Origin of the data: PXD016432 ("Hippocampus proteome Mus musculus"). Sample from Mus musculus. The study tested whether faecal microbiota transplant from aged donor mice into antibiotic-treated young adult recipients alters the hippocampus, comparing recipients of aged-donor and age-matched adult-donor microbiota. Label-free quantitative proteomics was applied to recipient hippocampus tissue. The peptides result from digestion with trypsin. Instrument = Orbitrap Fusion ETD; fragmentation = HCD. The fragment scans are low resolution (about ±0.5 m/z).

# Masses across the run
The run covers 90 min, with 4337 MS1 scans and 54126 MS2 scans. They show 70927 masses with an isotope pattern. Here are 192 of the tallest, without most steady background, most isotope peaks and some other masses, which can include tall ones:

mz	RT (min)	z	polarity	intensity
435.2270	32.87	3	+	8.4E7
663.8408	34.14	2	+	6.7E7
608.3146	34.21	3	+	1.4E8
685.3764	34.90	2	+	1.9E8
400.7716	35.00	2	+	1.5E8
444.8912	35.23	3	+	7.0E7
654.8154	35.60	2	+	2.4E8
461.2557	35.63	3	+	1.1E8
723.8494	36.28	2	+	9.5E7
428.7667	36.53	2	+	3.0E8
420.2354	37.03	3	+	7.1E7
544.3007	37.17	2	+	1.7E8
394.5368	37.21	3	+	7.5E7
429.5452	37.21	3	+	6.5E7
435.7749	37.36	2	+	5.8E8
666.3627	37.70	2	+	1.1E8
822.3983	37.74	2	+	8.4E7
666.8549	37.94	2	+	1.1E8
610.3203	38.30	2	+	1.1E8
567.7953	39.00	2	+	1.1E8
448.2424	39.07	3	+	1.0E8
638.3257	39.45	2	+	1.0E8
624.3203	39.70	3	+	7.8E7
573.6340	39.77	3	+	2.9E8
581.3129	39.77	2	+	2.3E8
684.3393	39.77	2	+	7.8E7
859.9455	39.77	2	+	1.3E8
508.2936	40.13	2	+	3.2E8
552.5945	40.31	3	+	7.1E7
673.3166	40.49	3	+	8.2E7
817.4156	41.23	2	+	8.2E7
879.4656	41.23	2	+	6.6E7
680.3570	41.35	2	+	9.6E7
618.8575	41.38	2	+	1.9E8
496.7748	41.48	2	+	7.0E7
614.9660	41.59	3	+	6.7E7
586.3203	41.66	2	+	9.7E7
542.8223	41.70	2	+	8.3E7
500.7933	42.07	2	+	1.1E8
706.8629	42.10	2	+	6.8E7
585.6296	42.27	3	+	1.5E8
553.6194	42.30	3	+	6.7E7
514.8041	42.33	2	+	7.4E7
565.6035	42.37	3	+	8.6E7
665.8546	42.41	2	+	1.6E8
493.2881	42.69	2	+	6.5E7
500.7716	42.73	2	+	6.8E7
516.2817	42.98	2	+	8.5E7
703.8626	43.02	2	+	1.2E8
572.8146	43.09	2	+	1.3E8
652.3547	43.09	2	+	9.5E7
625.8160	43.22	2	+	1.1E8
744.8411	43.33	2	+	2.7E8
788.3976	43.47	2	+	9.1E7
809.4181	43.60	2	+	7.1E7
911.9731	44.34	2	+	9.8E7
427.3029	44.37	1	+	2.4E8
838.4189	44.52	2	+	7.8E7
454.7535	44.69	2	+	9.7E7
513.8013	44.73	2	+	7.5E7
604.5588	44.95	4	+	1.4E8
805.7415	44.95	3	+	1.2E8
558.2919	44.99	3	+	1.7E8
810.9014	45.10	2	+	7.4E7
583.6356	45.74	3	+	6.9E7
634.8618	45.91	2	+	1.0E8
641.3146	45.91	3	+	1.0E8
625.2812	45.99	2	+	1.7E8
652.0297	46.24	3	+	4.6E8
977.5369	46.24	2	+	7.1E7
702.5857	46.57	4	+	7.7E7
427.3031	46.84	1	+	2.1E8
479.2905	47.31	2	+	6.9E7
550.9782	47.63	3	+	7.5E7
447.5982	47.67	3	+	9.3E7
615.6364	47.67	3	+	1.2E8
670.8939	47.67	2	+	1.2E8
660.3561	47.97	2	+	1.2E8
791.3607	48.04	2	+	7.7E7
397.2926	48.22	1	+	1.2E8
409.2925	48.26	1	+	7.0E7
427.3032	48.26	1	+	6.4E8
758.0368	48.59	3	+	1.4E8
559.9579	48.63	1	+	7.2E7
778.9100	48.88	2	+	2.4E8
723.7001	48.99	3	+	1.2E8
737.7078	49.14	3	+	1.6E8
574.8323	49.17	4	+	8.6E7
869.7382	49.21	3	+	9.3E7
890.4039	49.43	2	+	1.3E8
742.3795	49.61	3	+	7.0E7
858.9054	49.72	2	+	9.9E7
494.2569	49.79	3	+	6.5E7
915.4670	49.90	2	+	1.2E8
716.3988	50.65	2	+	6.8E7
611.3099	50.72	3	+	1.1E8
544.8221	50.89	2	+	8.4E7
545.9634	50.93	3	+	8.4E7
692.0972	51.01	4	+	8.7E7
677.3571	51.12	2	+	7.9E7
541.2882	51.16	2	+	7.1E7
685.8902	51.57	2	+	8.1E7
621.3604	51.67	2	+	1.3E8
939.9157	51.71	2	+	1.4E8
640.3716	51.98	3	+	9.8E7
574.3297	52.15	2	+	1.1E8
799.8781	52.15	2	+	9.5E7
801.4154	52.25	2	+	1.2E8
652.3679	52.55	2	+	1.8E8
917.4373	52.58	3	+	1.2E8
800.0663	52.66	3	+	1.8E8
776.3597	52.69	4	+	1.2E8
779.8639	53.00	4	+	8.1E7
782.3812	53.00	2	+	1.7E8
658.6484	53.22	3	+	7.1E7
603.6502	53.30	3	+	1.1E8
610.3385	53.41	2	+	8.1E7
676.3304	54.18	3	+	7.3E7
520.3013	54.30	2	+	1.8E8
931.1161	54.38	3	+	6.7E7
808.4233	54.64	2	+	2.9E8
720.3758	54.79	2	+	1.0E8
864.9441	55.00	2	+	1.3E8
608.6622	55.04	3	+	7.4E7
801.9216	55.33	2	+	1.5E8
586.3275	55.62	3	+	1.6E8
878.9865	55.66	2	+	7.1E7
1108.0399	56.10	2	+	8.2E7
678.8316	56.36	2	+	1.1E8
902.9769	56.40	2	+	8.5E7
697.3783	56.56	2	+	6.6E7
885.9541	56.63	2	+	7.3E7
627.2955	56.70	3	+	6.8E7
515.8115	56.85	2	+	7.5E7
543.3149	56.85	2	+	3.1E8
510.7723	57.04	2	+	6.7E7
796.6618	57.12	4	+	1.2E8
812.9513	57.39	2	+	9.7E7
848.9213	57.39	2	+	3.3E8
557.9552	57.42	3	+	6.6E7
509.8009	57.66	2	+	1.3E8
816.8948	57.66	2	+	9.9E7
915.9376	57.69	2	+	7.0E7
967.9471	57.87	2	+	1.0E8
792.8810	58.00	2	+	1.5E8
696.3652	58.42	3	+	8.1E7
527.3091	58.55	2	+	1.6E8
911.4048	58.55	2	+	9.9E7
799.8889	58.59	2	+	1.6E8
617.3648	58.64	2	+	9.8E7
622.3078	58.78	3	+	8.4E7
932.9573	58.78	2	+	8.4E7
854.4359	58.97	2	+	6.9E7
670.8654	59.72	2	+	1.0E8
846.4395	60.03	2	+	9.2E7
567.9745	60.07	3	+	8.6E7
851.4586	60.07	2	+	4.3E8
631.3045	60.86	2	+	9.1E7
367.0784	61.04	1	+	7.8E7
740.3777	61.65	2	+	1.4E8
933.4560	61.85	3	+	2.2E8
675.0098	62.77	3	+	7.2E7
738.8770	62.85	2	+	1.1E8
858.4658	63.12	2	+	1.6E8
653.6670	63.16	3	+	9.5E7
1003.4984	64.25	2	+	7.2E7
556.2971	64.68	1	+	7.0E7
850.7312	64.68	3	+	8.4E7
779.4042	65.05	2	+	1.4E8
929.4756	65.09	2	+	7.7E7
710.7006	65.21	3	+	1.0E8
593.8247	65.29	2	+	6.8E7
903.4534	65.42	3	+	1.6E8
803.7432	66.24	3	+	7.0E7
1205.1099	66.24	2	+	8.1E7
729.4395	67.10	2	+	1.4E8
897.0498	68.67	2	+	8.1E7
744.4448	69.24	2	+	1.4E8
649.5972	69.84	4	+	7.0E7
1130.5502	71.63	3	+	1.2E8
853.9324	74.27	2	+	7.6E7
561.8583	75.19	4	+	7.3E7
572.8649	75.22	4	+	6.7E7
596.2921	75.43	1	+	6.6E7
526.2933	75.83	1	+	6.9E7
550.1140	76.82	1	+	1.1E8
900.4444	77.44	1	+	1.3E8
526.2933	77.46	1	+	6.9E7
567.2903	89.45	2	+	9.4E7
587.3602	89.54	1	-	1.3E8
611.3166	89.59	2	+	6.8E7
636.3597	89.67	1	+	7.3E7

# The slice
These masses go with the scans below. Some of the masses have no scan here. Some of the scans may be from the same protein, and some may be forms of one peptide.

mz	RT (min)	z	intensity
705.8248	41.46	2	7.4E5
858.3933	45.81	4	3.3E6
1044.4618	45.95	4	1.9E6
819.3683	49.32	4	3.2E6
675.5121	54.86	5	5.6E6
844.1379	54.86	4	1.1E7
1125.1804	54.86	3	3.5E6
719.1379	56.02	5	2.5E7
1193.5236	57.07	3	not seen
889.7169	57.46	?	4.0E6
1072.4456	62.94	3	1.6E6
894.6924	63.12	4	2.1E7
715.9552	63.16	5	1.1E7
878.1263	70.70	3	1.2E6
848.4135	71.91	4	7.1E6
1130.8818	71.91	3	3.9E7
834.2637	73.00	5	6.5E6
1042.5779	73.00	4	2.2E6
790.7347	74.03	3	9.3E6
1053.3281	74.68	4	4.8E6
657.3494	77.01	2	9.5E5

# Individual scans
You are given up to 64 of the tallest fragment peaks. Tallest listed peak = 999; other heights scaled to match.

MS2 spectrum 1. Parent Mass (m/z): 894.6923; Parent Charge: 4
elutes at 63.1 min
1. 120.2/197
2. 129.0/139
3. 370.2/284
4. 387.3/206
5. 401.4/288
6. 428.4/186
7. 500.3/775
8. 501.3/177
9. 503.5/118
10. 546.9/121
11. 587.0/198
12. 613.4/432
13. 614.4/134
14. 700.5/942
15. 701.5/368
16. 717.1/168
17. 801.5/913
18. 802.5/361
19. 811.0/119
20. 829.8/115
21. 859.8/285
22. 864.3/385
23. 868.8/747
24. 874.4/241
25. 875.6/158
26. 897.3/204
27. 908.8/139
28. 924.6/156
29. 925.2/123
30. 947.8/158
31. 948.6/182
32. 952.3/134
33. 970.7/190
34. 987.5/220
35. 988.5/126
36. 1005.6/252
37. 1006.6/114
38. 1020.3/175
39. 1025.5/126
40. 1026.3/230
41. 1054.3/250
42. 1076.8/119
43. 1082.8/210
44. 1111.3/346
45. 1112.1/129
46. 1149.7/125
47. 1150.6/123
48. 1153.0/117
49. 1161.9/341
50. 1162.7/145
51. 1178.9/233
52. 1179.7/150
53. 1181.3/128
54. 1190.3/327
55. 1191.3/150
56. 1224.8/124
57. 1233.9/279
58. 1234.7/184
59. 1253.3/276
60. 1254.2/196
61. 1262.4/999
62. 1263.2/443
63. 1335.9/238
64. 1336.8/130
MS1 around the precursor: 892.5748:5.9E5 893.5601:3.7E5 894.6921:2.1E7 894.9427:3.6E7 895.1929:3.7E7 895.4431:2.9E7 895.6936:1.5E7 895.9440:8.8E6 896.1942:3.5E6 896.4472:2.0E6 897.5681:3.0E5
Fragment assignments: 864.3 is y24(3+), 428.4 is b4, 874.4 is b8, 987.5 is b9 +L, 587.0 is b11(2+) +QG, 717.1 is b13(2+) +FL, 908.8 is b16(2+) +VFH, 952.3 is b17(2+) +S, 1025.5 is b18(2+) +F, 1054.3 is b19(2+) +G, 1082.8 is b20(2+) +G, 1111.3 is b21(2+) +G, 1161.9 is b22(2+) +T, 1190.3 is b23(2+) +G, 1233.9 is b24(2+) +S, 1262.4 is b25(2+) +G, 1335.9 is b26(2+) +F, 924.6 is b27(3+) +T, 1181.3 is b23-18(2+), 1224.8 is b24-18(2+), 1253.3 is b25-18(2+), 120.2 is immonium F, 875.6 is b8 13C, 988.5 is b9 13C
Top hit: KLADQC[+57.0215]TGLQGFLVFHSFGGGTGSGFTSLLM[+57.0215]ER
Conf.: likely
Alternative assignments: KLADQC[+57.0215]TGLQGFLVFHSFGGGTGSGFTSLLME[+57.0215]R, unlikely
Positional isomers that this scan does not fully resolve.
Source protein: Tubulin alpha-1A chain (Tuba1a, P68369) (or a close relative), if the peptide is right

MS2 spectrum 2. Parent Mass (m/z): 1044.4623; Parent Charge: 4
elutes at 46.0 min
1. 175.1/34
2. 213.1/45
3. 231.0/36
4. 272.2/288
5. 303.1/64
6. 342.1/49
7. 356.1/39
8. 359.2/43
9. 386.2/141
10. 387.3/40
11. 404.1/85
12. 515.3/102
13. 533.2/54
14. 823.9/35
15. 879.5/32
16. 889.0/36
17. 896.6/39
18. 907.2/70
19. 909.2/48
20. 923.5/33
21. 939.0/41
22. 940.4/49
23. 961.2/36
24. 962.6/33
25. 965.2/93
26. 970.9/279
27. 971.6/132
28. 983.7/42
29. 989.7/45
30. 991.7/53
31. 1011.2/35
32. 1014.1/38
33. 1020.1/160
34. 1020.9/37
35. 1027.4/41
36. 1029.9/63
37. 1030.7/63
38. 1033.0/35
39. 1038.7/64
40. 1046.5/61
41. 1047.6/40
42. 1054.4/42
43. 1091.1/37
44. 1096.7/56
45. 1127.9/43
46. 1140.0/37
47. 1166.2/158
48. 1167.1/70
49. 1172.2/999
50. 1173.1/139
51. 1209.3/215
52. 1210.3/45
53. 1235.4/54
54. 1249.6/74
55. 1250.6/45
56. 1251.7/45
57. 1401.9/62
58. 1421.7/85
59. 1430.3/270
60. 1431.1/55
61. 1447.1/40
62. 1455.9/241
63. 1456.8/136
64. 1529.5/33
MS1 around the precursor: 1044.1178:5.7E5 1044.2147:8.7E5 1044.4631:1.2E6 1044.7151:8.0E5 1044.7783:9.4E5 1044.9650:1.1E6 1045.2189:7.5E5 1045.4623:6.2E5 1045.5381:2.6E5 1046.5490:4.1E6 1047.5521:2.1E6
Fragment assignments: 303.1 is y2 +KR, 907.2 is y7, 1455.9 is y25(2+), 970.9 is y25(3+), 1172.2 is y30(3+), 989.7 is b17(2+), 1054.4 is b18(2+) +E, 965.2 is b25(3+) or y25-17(3+)
Top hit: [+43.0058]-METEQPEETFPNTETNGEFGKRPAEDMEEEQAFKR
Conf.: unlikely
Alternative assignments: nothing close
Source protein: Heterogeneous nuclear ribonucleoprotein K (Hnrnpk, P61979), if the peptide is right

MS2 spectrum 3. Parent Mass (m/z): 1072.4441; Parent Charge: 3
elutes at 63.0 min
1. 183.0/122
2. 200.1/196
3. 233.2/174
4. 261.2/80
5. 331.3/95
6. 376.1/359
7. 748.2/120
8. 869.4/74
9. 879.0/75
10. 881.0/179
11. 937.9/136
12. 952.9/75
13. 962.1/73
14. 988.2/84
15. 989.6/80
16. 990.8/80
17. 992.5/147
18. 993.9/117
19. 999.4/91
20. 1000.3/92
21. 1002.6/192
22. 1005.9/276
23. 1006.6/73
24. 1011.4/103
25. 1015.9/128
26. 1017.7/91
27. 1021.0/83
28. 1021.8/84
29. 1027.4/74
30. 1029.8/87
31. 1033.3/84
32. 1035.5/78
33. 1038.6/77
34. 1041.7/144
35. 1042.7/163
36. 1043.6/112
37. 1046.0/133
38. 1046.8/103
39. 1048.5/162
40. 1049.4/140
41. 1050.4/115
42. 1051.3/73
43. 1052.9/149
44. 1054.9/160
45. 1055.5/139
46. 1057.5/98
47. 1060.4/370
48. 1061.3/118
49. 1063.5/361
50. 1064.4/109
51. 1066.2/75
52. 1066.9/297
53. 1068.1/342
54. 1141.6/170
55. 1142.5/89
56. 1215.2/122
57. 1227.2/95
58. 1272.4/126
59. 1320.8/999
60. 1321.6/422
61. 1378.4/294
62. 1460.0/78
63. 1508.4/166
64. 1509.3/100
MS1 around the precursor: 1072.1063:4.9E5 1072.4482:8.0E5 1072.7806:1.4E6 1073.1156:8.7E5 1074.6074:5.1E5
Fragment assignments: 331.3 is y2 +RR, 937.9 is y15(2+), 1002.6 is y16(2+) +E, 1060.4 is y17(2+) +D, 1141.6 is y18(2+) +Y, 1215.2 is y19(2+) +F, 1272.4 is y20(2+) +N[+0.9840], 1320.8 is y21(2+) +P, 1378.4 is y22(2+) +D, 1460.0 is y23(2+) +Y, 1508.4 is y24(2+) +P, 200.1 is b2 +AQ, 999.4 is b17(2+), 183.0 is b2-17, 962.1 is b16-18(2+)
Top hit: AQPYDPN[+0.9840]FYDETYDYGGFTMMFDDRR
Conf.: likely
Alternative assignments: AQPYDPNFYDETYDYGGFTMMFDDRR selected as M+1, unlikely
A deamidated peptide is hard to tell from a heavier isotope of the unmodified one.
Source protein: Heterogeneous nuclear ribonucleoprotein K (Hnrnpk, P61979), if the peptide is right

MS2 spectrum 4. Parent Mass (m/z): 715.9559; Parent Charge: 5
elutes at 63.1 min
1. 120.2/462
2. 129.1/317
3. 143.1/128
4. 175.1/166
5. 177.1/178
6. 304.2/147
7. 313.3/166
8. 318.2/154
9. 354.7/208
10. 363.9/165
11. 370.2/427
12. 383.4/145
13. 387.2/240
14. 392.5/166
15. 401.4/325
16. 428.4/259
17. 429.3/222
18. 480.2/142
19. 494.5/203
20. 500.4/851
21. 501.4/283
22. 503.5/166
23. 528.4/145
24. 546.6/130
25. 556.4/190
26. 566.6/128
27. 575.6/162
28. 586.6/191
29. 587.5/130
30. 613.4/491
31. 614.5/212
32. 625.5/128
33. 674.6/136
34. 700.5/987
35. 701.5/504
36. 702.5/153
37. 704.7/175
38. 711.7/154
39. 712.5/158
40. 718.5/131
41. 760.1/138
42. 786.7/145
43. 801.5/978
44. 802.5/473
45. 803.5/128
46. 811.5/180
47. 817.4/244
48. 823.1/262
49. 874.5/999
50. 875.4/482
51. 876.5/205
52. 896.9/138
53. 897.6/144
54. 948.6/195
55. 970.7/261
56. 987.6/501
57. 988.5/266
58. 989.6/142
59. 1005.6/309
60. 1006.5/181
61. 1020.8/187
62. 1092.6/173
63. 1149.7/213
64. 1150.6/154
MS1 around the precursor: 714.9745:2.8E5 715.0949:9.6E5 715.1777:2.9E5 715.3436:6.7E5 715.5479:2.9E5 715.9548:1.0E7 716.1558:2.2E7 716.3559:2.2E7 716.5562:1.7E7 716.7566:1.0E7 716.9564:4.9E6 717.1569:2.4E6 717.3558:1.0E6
Fragment assignments: 175.1 is y1 +R, 304.2 is y2 +E, 718.5 is y5 +LLM[+57.0215], 313.3 is b3 +KLA, 428.4 is b4 +D, 556.4 is b5 +Q, 817.4 is b7 +C[+57.0215]T, 874.5 is b8 +G, 987.6 is b9 +L, 494.5 is b9(2+), 823.1 is b24(3+), 1092.6 is y9-18, 528.4 is a5, 712.5 is parent-18(5+), 120.2 is immonium F, 875.4 is b8 13C, 988.5 is b9 13C
Top hit: KLADQC[+57.0215]TGLQGFLVFHSFGGGTGSGFTSLLM[+57.0215]ER
Conf.: unlikely
Alternative assignments: nothing close
Source protein: Tubulin alpha-1A chain (Tuba1a, P68369) (or a close relative), if the peptide is right

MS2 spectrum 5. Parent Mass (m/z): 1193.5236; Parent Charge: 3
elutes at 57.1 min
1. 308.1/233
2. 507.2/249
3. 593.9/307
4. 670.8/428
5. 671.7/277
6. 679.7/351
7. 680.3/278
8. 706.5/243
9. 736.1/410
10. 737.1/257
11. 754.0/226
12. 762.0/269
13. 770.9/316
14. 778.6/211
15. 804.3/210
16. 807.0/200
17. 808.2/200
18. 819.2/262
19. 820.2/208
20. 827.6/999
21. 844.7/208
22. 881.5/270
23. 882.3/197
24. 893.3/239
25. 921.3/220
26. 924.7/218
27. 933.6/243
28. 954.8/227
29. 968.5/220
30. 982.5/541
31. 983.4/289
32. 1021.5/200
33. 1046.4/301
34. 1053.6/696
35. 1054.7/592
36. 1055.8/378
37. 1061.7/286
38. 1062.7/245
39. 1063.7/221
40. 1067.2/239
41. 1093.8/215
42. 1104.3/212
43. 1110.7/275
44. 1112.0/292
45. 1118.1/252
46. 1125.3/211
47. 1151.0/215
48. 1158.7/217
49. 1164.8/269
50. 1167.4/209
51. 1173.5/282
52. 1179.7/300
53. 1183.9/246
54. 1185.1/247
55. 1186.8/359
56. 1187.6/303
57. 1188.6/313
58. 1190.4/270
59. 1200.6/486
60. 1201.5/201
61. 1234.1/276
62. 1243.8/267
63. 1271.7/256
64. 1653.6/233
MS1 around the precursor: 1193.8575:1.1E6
Fragment assignments: no assignments
Top hit: none found

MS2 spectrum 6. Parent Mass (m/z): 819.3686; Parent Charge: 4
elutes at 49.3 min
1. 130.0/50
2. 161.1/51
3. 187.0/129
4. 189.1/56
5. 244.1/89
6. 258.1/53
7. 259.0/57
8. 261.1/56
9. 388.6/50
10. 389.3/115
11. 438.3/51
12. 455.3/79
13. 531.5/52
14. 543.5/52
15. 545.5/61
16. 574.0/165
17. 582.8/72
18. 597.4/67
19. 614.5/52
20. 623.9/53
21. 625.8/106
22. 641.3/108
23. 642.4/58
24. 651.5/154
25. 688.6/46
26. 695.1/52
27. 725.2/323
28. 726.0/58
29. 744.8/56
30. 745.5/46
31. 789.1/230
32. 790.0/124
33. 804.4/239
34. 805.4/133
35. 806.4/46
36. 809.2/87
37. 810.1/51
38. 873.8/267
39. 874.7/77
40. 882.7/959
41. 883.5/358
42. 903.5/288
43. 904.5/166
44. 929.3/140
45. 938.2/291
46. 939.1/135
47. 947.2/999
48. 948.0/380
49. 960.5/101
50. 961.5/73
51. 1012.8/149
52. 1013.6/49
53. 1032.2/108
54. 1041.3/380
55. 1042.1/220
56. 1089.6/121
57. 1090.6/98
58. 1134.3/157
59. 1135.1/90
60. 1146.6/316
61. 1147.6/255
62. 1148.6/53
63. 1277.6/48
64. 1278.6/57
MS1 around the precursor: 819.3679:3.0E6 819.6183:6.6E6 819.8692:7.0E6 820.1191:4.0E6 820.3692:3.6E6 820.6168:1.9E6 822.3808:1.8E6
Fragment assignments: 389.3 is y3 +LEK, 531.5 is y5 +AA, 455.3 is b4, 641.3 is b5 +W, 804.4 is b6 +Y, 903.5 is b7 +V, 960.5 is b8 +G, 1089.6 is b9 +E, 545.5 is b9(2+), 1146.6 is b10 +G, 574.0 is b10(2+), 1277.6 is b11 +M, 1278.6 is b22(2+), 258.1 is y2-18, 642.4 is b5 13C, 805.4 is b6 13C, 904.5 is b7 13C, 961.5 is b8 13C, 1090.6 is b9 13C, 1147.6 is b10 13C
Top hit: AFVHWYVGEGMEEGEFSEAREDM[+57.0215]AALEK
Conf.: unlikely
Alternative assignments: nothing close
Source protein: Tubulin alpha-1A chain (Tuba1a, P68369) (or a close relative), if the peptide is right

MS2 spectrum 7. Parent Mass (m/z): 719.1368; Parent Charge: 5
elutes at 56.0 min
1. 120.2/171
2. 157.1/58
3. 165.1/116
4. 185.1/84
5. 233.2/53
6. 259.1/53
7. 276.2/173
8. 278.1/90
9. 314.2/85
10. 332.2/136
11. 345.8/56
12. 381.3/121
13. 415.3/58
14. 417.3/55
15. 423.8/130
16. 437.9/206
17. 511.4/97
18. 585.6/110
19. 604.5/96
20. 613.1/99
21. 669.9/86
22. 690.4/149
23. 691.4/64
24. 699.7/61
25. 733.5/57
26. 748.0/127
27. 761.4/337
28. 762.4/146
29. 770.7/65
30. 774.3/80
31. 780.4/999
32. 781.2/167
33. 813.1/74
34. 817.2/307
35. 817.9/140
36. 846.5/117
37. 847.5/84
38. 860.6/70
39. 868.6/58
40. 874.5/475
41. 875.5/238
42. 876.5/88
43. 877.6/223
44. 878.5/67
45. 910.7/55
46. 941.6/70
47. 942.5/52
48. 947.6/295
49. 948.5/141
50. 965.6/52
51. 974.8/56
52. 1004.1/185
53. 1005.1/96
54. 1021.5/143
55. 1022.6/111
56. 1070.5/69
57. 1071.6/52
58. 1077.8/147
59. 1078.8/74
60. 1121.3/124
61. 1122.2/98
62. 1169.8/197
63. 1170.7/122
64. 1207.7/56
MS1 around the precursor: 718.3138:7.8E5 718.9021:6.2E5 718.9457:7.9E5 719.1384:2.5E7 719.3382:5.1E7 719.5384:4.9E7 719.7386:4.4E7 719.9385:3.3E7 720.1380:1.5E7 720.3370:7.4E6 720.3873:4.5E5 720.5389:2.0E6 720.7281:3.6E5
Fragment assignments: no assignments
Top hit: unidentified

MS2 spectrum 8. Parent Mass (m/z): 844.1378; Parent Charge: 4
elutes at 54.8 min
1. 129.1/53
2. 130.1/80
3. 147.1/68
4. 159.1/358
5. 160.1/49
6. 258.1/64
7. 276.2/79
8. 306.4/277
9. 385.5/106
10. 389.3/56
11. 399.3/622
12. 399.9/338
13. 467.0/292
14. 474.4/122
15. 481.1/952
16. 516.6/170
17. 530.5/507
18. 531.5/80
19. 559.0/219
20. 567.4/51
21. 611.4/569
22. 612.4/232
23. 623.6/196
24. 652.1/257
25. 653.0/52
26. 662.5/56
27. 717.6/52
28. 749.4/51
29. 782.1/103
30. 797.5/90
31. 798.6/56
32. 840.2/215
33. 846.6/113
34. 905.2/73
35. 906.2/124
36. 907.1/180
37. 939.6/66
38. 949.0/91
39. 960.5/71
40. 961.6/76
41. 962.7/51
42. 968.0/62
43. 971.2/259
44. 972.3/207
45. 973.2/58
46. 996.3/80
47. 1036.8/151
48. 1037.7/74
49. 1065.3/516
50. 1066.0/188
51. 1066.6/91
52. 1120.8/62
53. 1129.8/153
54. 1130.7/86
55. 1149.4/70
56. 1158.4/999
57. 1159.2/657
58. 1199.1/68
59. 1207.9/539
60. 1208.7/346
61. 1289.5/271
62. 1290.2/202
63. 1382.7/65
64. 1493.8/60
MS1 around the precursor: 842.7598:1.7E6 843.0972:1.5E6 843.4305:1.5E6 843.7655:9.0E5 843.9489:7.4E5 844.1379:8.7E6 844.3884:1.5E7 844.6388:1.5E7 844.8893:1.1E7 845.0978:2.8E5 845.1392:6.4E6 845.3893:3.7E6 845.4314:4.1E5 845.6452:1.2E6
Fragment assignments: 147.1 is y1 +K, 276.2 is y2 +E, 662.5 is y6, 567.4 is y10(2+), 971.2 is y17(2+), 1036.8 is y18(2+) +M, 1065.3 is y19(2+) +G, 1129.8 is y20(2+) +E, 1158.4 is y21(2+) +G, 1207.9 is y22(2+) +V, 1289.5 is y23(2+) +Y, 474.4 is b4, 611.4 is b5 +H, 306.4 is b5(2+), 797.5 is b6 +W, 399.3 is b6(2+), 960.5 is b7 +Y, 481.1 is b7(2+), 530.5 is b8(2+) +V, 559.0 is b9(2+) +G, 623.6 is b10(2+) +E, 652.1 is b11(2+) +G, 717.6 is b12(2+) +M, 782.1 is b13(2+) +E, 846.6 is b14(2+) +E, 939.6 is b16(2+) +GE, 130.1 is y1-17, 258.1 is y2-18, 906.2 is y8 or y16(2+), 159.1 is immonium W, 612.4 is b5 13C, 798.6 is b6 13C
Top hit: RAFVHWYVGEGMEEGEFSEAREDMAALEK
Conf.: confident
Alternative assignments: nothing close
Source protein: Tubulin alpha-1A chain (Tuba1a, P68369) (or a close relative)

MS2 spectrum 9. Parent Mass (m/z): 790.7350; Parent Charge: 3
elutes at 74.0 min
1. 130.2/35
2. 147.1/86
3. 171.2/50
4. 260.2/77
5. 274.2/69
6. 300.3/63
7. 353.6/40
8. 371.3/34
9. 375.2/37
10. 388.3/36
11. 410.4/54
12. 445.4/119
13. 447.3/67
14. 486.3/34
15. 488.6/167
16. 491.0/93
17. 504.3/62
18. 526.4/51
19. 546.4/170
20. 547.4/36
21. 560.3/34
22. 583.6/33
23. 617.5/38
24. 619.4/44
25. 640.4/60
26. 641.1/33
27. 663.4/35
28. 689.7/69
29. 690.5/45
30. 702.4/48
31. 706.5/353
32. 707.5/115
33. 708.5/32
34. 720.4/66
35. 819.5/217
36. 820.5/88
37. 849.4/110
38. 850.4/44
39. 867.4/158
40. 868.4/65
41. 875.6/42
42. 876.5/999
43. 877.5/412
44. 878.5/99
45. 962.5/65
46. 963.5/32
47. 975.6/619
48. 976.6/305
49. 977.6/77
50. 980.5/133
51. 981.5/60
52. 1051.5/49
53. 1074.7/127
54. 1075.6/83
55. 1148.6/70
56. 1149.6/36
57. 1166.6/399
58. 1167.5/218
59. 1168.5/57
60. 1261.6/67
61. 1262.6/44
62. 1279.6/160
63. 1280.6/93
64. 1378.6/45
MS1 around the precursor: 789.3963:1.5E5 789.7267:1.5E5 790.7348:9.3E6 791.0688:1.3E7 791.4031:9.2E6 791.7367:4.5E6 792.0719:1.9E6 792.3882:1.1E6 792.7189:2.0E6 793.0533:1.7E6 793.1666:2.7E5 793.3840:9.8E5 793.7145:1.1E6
Fragment assignments: 147.1 is y1 +K, 260.2 is y2 +L, 617.5 is y5 +NEN, 583.6 is y10(2+), 1279.6 is y11 +N, 640.4 is y11(2+), 876.5 is b8, 546.4 is b10(2+) +QS, 130.2 is y1-17, 486.3 is y4-17, 300.3 is a3, 1280.6 is y11 13C
Top hit: KAQPNSSYQSNIAHLNNENLK
Conf.: probable
Alternative assignments: nothing close
Source protein: Cyclin-dependent kinase 5 activator 1 (Cdk5r1, P61809)

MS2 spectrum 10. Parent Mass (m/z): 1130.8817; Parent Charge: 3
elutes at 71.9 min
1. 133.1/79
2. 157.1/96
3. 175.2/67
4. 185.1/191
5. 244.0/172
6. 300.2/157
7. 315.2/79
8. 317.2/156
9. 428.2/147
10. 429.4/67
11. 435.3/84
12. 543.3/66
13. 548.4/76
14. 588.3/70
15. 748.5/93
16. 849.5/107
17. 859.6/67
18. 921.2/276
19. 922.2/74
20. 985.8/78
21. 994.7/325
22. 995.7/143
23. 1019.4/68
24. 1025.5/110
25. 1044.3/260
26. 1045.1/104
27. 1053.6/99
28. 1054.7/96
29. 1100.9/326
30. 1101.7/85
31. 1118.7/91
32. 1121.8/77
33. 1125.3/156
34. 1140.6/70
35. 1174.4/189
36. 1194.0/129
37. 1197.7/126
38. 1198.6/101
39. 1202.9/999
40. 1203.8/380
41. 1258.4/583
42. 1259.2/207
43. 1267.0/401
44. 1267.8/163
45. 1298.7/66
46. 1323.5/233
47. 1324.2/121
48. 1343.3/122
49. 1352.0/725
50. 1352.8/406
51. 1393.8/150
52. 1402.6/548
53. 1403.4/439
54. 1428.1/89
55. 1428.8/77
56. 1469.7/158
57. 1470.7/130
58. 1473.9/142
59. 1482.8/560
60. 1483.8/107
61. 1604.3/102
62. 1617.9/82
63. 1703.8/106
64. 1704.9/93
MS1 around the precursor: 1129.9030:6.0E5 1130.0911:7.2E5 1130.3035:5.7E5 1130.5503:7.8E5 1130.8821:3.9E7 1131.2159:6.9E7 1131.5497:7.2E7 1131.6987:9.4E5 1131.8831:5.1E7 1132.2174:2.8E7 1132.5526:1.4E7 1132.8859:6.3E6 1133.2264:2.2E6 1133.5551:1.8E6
Fragment assignments: 175.2 is y1 +R, 435.3 is y3 +ME, 548.4 is y4 +L, 748.5 is y6 +SL, 849.5 is y7 +T, 1053.6 is y9 +GF, 1140.6 is y10 +S, 1197.7 is y11 +G, 1298.7 is y12 +T, 1469.7 is y15 +GGG, 1703.8 is y17 +SF, 921.2 is y18(2+) +H, 994.7 is y19(2+) +F, 1100.9 is y21(2+) +LV, 1174.4 is y22(2+) +F, 1202.9 is y23(2+) +G, 1267.0 is y24(2+) +Q, 1323.5 is y25(2+) +L, 1352.0 is y26(2+) +G, 1402.6 is y27(2+) +T, 185.1 is b2 +LA, 300.2 is b3 +D, 428.2 is b4 +Q, 588.3 is b5 +C[+57.0215], 859.6 is b8 +TGL, 157.1 is y1-18 or a2, 1044.3 is y20(2+) or b10, 1198.6 is y11 13C, 1470.7 is y15 13C, 1704.9 is y17 13C
Top hit: LADQC[+57.0215]TGLQGFLVFHSFGGGTGSGFTSLLMER
Conf.: confident
Alternative assignments: nothing close
Source protein: Tubulin alpha-1A chain (Tuba1a, P68369) (or a close relative)

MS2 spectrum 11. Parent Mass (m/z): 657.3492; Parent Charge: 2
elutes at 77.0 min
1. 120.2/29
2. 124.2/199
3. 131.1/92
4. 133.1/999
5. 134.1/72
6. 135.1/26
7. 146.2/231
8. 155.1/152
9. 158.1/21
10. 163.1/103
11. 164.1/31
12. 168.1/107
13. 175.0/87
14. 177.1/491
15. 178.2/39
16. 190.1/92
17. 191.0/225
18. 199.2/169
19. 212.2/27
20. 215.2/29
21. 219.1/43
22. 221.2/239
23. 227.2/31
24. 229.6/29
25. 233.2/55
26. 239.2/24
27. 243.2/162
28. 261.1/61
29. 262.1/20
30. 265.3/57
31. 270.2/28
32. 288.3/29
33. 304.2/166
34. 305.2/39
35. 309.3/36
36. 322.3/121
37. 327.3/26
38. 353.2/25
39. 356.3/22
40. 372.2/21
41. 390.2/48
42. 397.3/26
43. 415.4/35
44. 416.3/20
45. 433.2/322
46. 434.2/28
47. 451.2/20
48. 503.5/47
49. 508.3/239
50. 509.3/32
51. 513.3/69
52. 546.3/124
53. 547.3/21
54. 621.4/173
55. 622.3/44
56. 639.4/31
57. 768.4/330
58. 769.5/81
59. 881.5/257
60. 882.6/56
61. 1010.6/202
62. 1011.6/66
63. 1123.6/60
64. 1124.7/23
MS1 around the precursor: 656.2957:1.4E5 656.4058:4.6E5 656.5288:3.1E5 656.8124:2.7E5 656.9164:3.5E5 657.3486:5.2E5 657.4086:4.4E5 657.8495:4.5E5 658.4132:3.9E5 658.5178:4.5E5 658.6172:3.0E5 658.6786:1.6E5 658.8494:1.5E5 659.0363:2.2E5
Fragment assignments: 175.0 is y1 +R, 322.3 is y2 +F, 451.2 is y3 +E, 508.3 is y4 +G, 621.4 is y5 +L, 768.4 is y6 +F, 881.5 is y7 +L, 1010.6 is y8 +E, 1123.6 is y9 +L, 191.0 is b1 +[+43.0058]-F, 304.2 is b2 +L, 433.2 is b3 +E, 546.3 is b4 +L, 158.1 is y1-17, 163.1 is a1, 120.2 is immonium F, 509.3 is y4 13C, 547.3 is b4 13C, 622.3 is y5 13C, 769.5 is y6 13C, 882.6 is y7 13C, 1011.6 is y8 13C, 1124.7 is y9 13C
Top hit: [+43.0058]-FLELFLGEFR
Conf.: probable
Alternative assignments: nothing close
Source protein: Protein phosphatase 1E (Ppm1e, Q80TL0)

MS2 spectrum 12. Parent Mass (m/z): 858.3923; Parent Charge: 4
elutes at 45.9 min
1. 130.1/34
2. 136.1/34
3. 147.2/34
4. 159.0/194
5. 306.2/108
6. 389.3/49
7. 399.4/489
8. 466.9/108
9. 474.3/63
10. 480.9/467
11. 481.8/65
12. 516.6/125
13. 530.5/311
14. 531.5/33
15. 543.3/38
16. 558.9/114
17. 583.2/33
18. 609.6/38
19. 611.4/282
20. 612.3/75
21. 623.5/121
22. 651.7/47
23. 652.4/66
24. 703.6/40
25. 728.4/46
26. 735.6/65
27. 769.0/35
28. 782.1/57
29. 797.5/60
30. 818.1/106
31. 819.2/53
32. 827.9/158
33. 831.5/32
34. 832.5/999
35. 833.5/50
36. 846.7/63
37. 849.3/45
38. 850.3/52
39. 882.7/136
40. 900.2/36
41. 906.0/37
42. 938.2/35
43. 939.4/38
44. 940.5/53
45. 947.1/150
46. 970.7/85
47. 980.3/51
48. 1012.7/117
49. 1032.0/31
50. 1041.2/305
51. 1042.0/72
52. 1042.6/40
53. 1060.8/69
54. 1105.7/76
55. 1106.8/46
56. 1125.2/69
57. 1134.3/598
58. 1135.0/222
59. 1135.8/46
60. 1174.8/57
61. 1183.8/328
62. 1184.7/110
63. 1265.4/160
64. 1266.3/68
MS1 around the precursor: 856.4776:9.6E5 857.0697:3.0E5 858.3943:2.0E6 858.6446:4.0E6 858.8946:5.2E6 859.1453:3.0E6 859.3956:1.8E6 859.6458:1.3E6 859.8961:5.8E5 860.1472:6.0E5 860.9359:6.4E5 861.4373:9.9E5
Fragment assignments: 147.2 is y1 +K, 389.3 is y3 +LE, 474.3 is b4, 611.4 is b5 +H, 306.2 is b5(2+), 797.5 is b6 +W, 399.4 is b6(2+), 480.9 is b7(2+) +Y, 530.5 is b8(2+) +V, 623.5 is b10(2+) +GE, 782.1 is b13(2+) +GME, 939.4 is b16(2+) +EGE, 1012.7 is b17(2+) +F, 130.1 is y1-17, 1042.6 is b8-17, 136.1 is immonium Y, 159.0 is immonium W, 612.3 is b5 13C
Top hit: RAFVHWYVGEGMEEGEFSEAREDM[+57.0215]AALEK
Conf.: possible
Alternative assignments: RAFVHWYVGEGMEEGEFSE[+57.0215]AREDMAALEK, unlikely; RAFVHWYVGEGMEEGEFSEARE[+57.0215]DMAALEK, unlikely; RAFVHWYVGEGMEEGEFSEARED[+57.0215]MAALEK, unlikely
Positional isomers that this scan does not fully resolve.
Source protein: Tubulin alpha-1A chain (Tuba1a, P68369) (or a close relative), if the peptide is right

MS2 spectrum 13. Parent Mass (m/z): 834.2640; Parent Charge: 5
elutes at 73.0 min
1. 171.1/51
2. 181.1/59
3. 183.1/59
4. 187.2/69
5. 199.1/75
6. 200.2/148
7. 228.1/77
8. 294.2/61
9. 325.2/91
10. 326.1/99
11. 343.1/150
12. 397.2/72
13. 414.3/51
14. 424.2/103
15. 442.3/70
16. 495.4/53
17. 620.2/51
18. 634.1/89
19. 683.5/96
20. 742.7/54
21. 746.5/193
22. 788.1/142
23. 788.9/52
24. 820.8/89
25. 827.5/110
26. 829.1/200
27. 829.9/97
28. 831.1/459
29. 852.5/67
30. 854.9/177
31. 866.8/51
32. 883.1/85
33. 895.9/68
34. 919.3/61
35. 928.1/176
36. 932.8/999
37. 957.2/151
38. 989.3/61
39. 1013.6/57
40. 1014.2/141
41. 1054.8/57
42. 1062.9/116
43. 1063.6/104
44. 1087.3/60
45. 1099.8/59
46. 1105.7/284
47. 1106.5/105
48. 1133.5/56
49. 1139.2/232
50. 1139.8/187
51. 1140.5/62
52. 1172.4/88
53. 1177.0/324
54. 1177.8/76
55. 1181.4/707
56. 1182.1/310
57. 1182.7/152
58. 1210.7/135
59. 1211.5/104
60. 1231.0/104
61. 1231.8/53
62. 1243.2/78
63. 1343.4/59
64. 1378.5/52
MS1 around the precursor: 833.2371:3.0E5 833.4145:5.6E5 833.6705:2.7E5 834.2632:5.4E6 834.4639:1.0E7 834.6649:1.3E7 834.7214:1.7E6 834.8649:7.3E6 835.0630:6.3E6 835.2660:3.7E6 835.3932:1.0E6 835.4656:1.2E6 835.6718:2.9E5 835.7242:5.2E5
Fragment assignments: 852.5 is y8, 989.3 is y9 +H, 495.4 is y9(2+), 1181.4 is y22(2+), 788.1 is y22(3+), 1231.0 is y23(2+) +V, 820.8 is y23(3+), 1378.5 is y26(2+) +ASH, 919.3 is y26(3+), 957.2 is y27(3+) +L, 1062.9 is y30(3+) +FGI, 1105.7 is y32(3+) +GA, 1139.2 is y33(3+) +T, 1177.0 is y34(3+) +L, 1210.7 is y35(3+) +T, 228.1 is b2 +QV, 343.1 is b3 +D, 442.3 is b4 +V, 854.9 is b17(2+), 1139.8 is b33(3+), 1182.7 is b34(3+) +E, 325.2 is b3-18, 326.1 is b3-17, 424.2 is b4-18, 200.2 is a2, 414.3 is a4, 831.1 is parent-18(5+)
Top hit: QVDVPTLTGAFGILASHVPTLQVLRPGLVVVHTEDGTTTK
Conf.: probable
Alternative assignments: nothing close
Source protein: ATP synthase F(1) complex subunit delta, mitochondrial (Atp5f1d, Q9D3D9)

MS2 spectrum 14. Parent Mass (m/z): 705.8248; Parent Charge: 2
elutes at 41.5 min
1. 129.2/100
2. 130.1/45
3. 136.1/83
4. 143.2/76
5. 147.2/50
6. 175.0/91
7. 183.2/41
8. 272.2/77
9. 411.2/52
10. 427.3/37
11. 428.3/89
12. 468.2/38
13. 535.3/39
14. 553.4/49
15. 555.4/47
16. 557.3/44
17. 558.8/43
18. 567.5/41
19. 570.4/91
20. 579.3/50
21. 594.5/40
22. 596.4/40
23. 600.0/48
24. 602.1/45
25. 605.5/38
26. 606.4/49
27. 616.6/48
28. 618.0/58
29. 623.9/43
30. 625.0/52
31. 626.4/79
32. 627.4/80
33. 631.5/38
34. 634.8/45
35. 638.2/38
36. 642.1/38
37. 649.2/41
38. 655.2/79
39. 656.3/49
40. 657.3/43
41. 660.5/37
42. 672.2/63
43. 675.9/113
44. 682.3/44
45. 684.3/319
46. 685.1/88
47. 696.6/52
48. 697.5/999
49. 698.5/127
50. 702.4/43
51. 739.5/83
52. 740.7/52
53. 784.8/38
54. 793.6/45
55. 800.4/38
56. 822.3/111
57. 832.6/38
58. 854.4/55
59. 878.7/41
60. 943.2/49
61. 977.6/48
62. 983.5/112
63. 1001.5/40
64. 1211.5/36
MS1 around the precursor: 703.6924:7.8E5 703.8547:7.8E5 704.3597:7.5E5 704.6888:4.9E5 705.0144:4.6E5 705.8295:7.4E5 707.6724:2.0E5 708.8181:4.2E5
Fragment assignments: 175.0 is y1 +R, 555.4 is y4 +GYC[+57.0215], 626.4 is y5 +A, 739.5 is y6 +L, 854.4 is y7 +D, 983.5 is y8 +E, 1211.5 is y10 +LD, 606.4 is y10(2+), 428.3 is b3 +[+43.0058]-RLD, 557.3 is b4 +E, 672.2 is b5 +D, 411.2 is b3-17, 136.1 is immonium Y, 740.7 is y6 13C
Top hit: [+43.0058]-RLDEDLAGYC[+57.0215]R
Conf.: probable
Alternative assignments: nothing close
Source protein: 2',3'-cyclic-nucleotide 3'-phosphodiesterase (Cnp, P16330)

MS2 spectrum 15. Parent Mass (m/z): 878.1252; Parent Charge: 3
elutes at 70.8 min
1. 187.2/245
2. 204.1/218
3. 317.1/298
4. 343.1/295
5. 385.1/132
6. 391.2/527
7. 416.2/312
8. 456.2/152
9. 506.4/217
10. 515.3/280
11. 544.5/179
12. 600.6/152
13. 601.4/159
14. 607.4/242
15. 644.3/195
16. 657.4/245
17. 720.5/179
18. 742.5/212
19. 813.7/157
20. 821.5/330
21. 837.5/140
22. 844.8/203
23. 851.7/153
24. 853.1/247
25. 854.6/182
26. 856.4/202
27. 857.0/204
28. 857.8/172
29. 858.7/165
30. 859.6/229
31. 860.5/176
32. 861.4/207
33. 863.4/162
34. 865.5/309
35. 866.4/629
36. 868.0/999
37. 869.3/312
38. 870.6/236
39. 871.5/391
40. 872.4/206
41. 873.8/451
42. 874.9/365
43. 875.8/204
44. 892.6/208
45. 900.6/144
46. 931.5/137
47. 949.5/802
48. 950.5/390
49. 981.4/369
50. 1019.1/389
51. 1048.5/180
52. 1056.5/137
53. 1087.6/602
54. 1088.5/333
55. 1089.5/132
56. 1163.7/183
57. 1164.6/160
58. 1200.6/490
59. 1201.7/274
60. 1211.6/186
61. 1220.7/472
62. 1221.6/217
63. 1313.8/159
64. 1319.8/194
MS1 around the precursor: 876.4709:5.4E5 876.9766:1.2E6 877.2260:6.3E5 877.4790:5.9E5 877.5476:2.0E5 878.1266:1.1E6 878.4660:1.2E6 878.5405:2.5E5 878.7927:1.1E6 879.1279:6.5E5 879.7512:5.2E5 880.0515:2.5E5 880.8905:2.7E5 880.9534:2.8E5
Fragment assignments: 391.2 is y3 +PFK, 506.4 is y4 +D, 607.4 is y5 +T, 720.5 is y6 +I, 821.5 is y7 +T, 892.6 is y8 +A, 949.5 is y9 +G, 1048.5 is y10 +V, 1163.7 is y11 +D, 1220.7 is y12 +G, 1319.8 is y13 +V, 204.1 is b1 +[+43.0058]-C[+57.0215], 317.1 is b2 +I, 416.2 is b3 +V, 515.3 is b4 +V, 644.3 is b5 +E, 1087.6 is b9, 544.5 is b9(2+), 1200.6 is b10 +I, 1313.8 is b11 +L, 657.4 is b11(2+), 931.5 is y9-18, 950.5 is y9 13C, 1088.5 is b9 13C, 1164.6 is y11 13C, 1201.7 is b10 13C, 1221.6 is y12 13C
Top hit: [+43.0058]-C[+57.0215]IVVEEGKEILVGDVGATITDPFK
Conf.: probable
Alternative assignments: nothing close
Source protein: Destrin (Dstn, Q9R0P5)

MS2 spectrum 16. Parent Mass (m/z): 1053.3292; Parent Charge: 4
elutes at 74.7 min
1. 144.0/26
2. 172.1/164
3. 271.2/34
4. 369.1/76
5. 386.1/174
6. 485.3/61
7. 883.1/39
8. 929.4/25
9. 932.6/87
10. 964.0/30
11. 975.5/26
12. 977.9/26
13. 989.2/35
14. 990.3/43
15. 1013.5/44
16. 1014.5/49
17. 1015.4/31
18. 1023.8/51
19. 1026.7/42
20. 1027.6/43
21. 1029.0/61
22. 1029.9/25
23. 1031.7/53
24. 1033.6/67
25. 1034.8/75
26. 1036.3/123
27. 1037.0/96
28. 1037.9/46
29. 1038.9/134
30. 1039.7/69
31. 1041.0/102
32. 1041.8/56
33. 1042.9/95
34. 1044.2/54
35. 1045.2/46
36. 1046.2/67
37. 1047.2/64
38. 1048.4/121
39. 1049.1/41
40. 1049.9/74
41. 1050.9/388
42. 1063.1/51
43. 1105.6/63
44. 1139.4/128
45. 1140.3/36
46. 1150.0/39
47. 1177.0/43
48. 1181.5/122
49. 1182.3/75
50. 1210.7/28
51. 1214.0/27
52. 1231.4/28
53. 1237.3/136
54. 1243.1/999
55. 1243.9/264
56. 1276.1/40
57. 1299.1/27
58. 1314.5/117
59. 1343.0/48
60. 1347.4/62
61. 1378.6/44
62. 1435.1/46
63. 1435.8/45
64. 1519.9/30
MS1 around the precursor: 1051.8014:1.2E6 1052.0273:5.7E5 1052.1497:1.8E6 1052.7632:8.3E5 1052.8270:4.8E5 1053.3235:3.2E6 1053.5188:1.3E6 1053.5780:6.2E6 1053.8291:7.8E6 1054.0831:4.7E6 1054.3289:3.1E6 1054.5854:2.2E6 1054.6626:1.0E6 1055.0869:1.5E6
Fragment assignments: 1181.5 is y22(2+), 1378.6 is y26(2+), 1435.1 is y27(2+) +L, 1519.9 is y29(2+) +GI, 1139.4 is y33(3+), 1243.1 is y36(3+) +PTL, 1314.5 is y38(3+) +DV, 172.1 is b1 +[+43.0058]-Q, 271.2 is b2 +V, 386.1 is b3 +D, 485.3 is b4 +V, 369.1 is b3-17, 144.0 is a1
Top hit: [+43.0058]-QVDVPTLTGAFGILASHVPTLQVLRPGLVVVHTEDGTTTK
Conf.: possible
Alternative assignments: nothing close
Source protein: ATP synthase F(1) complex subunit delta, mitochondrial (Atp5f1d, Q9D3D9), if the peptide is right

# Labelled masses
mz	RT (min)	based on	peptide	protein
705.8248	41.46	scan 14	[+43.0058]-RLDEDLAGYC[+57.0215]R	Cnp
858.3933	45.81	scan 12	RAFVHWYVGEGMEEGEFSEAREDM[+57.0215]AALEK (only a guess)	Tuba1a (or a close relative), if the peptide is right
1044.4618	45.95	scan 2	[+43.0058]-METEQPEETFPNTETNGEFGKRPAEDMEEEQAFKR (only a guess)	Hnrnpk, if the peptide is right
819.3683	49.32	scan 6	AFVHWYVGEGMEEGEFSEAREDM[+57.0215]AALEK (only a guess)	Tuba1a (or a close relative), if the peptide is right
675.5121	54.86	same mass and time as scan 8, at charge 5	RAFVHWYVGEGMEEGEFSEAREDMAALEK	Tuba1a (or a close relative)
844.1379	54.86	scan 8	RAFVHWYVGEGMEEGEFSEAREDMAALEK	Tuba1a (or a close relative)
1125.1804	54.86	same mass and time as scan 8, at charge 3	RAFVHWYVGEGMEEGEFSEAREDMAALEK	Tuba1a (or a close relative)
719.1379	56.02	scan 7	unknown	-
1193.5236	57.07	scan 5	unknown	-
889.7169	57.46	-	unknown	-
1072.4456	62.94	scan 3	AQPYDPN[+0.9840]FYDETYDYGGFTMMFDDRR (uncertain)	Hnrnpk, if the peptide is right
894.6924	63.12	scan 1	KLADQC[+57.0215]TGLQGFLVFHSFGGGTGSGFTSLLM[+57.0215]ER (uncertain)	Tuba1a (or a close relative), if the peptide is right
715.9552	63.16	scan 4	KLADQC[+57.0215]TGLQGFLVFHSFGGGTGSGFTSLLM[+57.0215]ER (only a guess)	Tuba1a (or a close relative), if the peptide is right
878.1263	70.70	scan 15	[+43.0058]-C[+57.0215]IVVEEGKEILVGDVGATITDPFK	Dstn
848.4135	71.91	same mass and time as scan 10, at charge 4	LADQC[+57.0215]TGLQGFLVFHSFGGGTGSGFTSLLMER	Tuba1a (or a close relative)
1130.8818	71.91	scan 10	LADQC[+57.0215]TGLQGFLVFHSFGGGTGSGFTSLLMER	Tuba1a (or a close relative)
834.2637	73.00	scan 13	QVDVPTLTGAFGILASHVPTLQVLRPGLVVVHTEDGTTTK	Atp5f1d
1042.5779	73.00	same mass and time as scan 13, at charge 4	QVDVPTLTGAFGILASHVPTLQVLRPGLVVVHTEDGTTTK	Atp5f1d
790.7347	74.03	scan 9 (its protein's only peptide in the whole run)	KAQPNSSYQSNIAHLNNENLK	Cdk5r1 (rests on one peptide)
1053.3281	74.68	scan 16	[+43.0058]-QVDVPTLTGAFGILASHVPTLQVLRPGLVVVHTEDGTTTK (only a guess)	Atp5f1d, if the peptide is right
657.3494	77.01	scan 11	[+43.0058]-FLELFLGEFR	Ppm1e

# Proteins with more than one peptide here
- Scans 8 and 10: 2 peptides of Tubulin alpha-1A chain (Tuba1a, P68369). These scans cover residues 125-156 and 402-430 of its 451 residues. Each could also come from a close relative. Scans 1, 4, 6 and 12 may belong here too.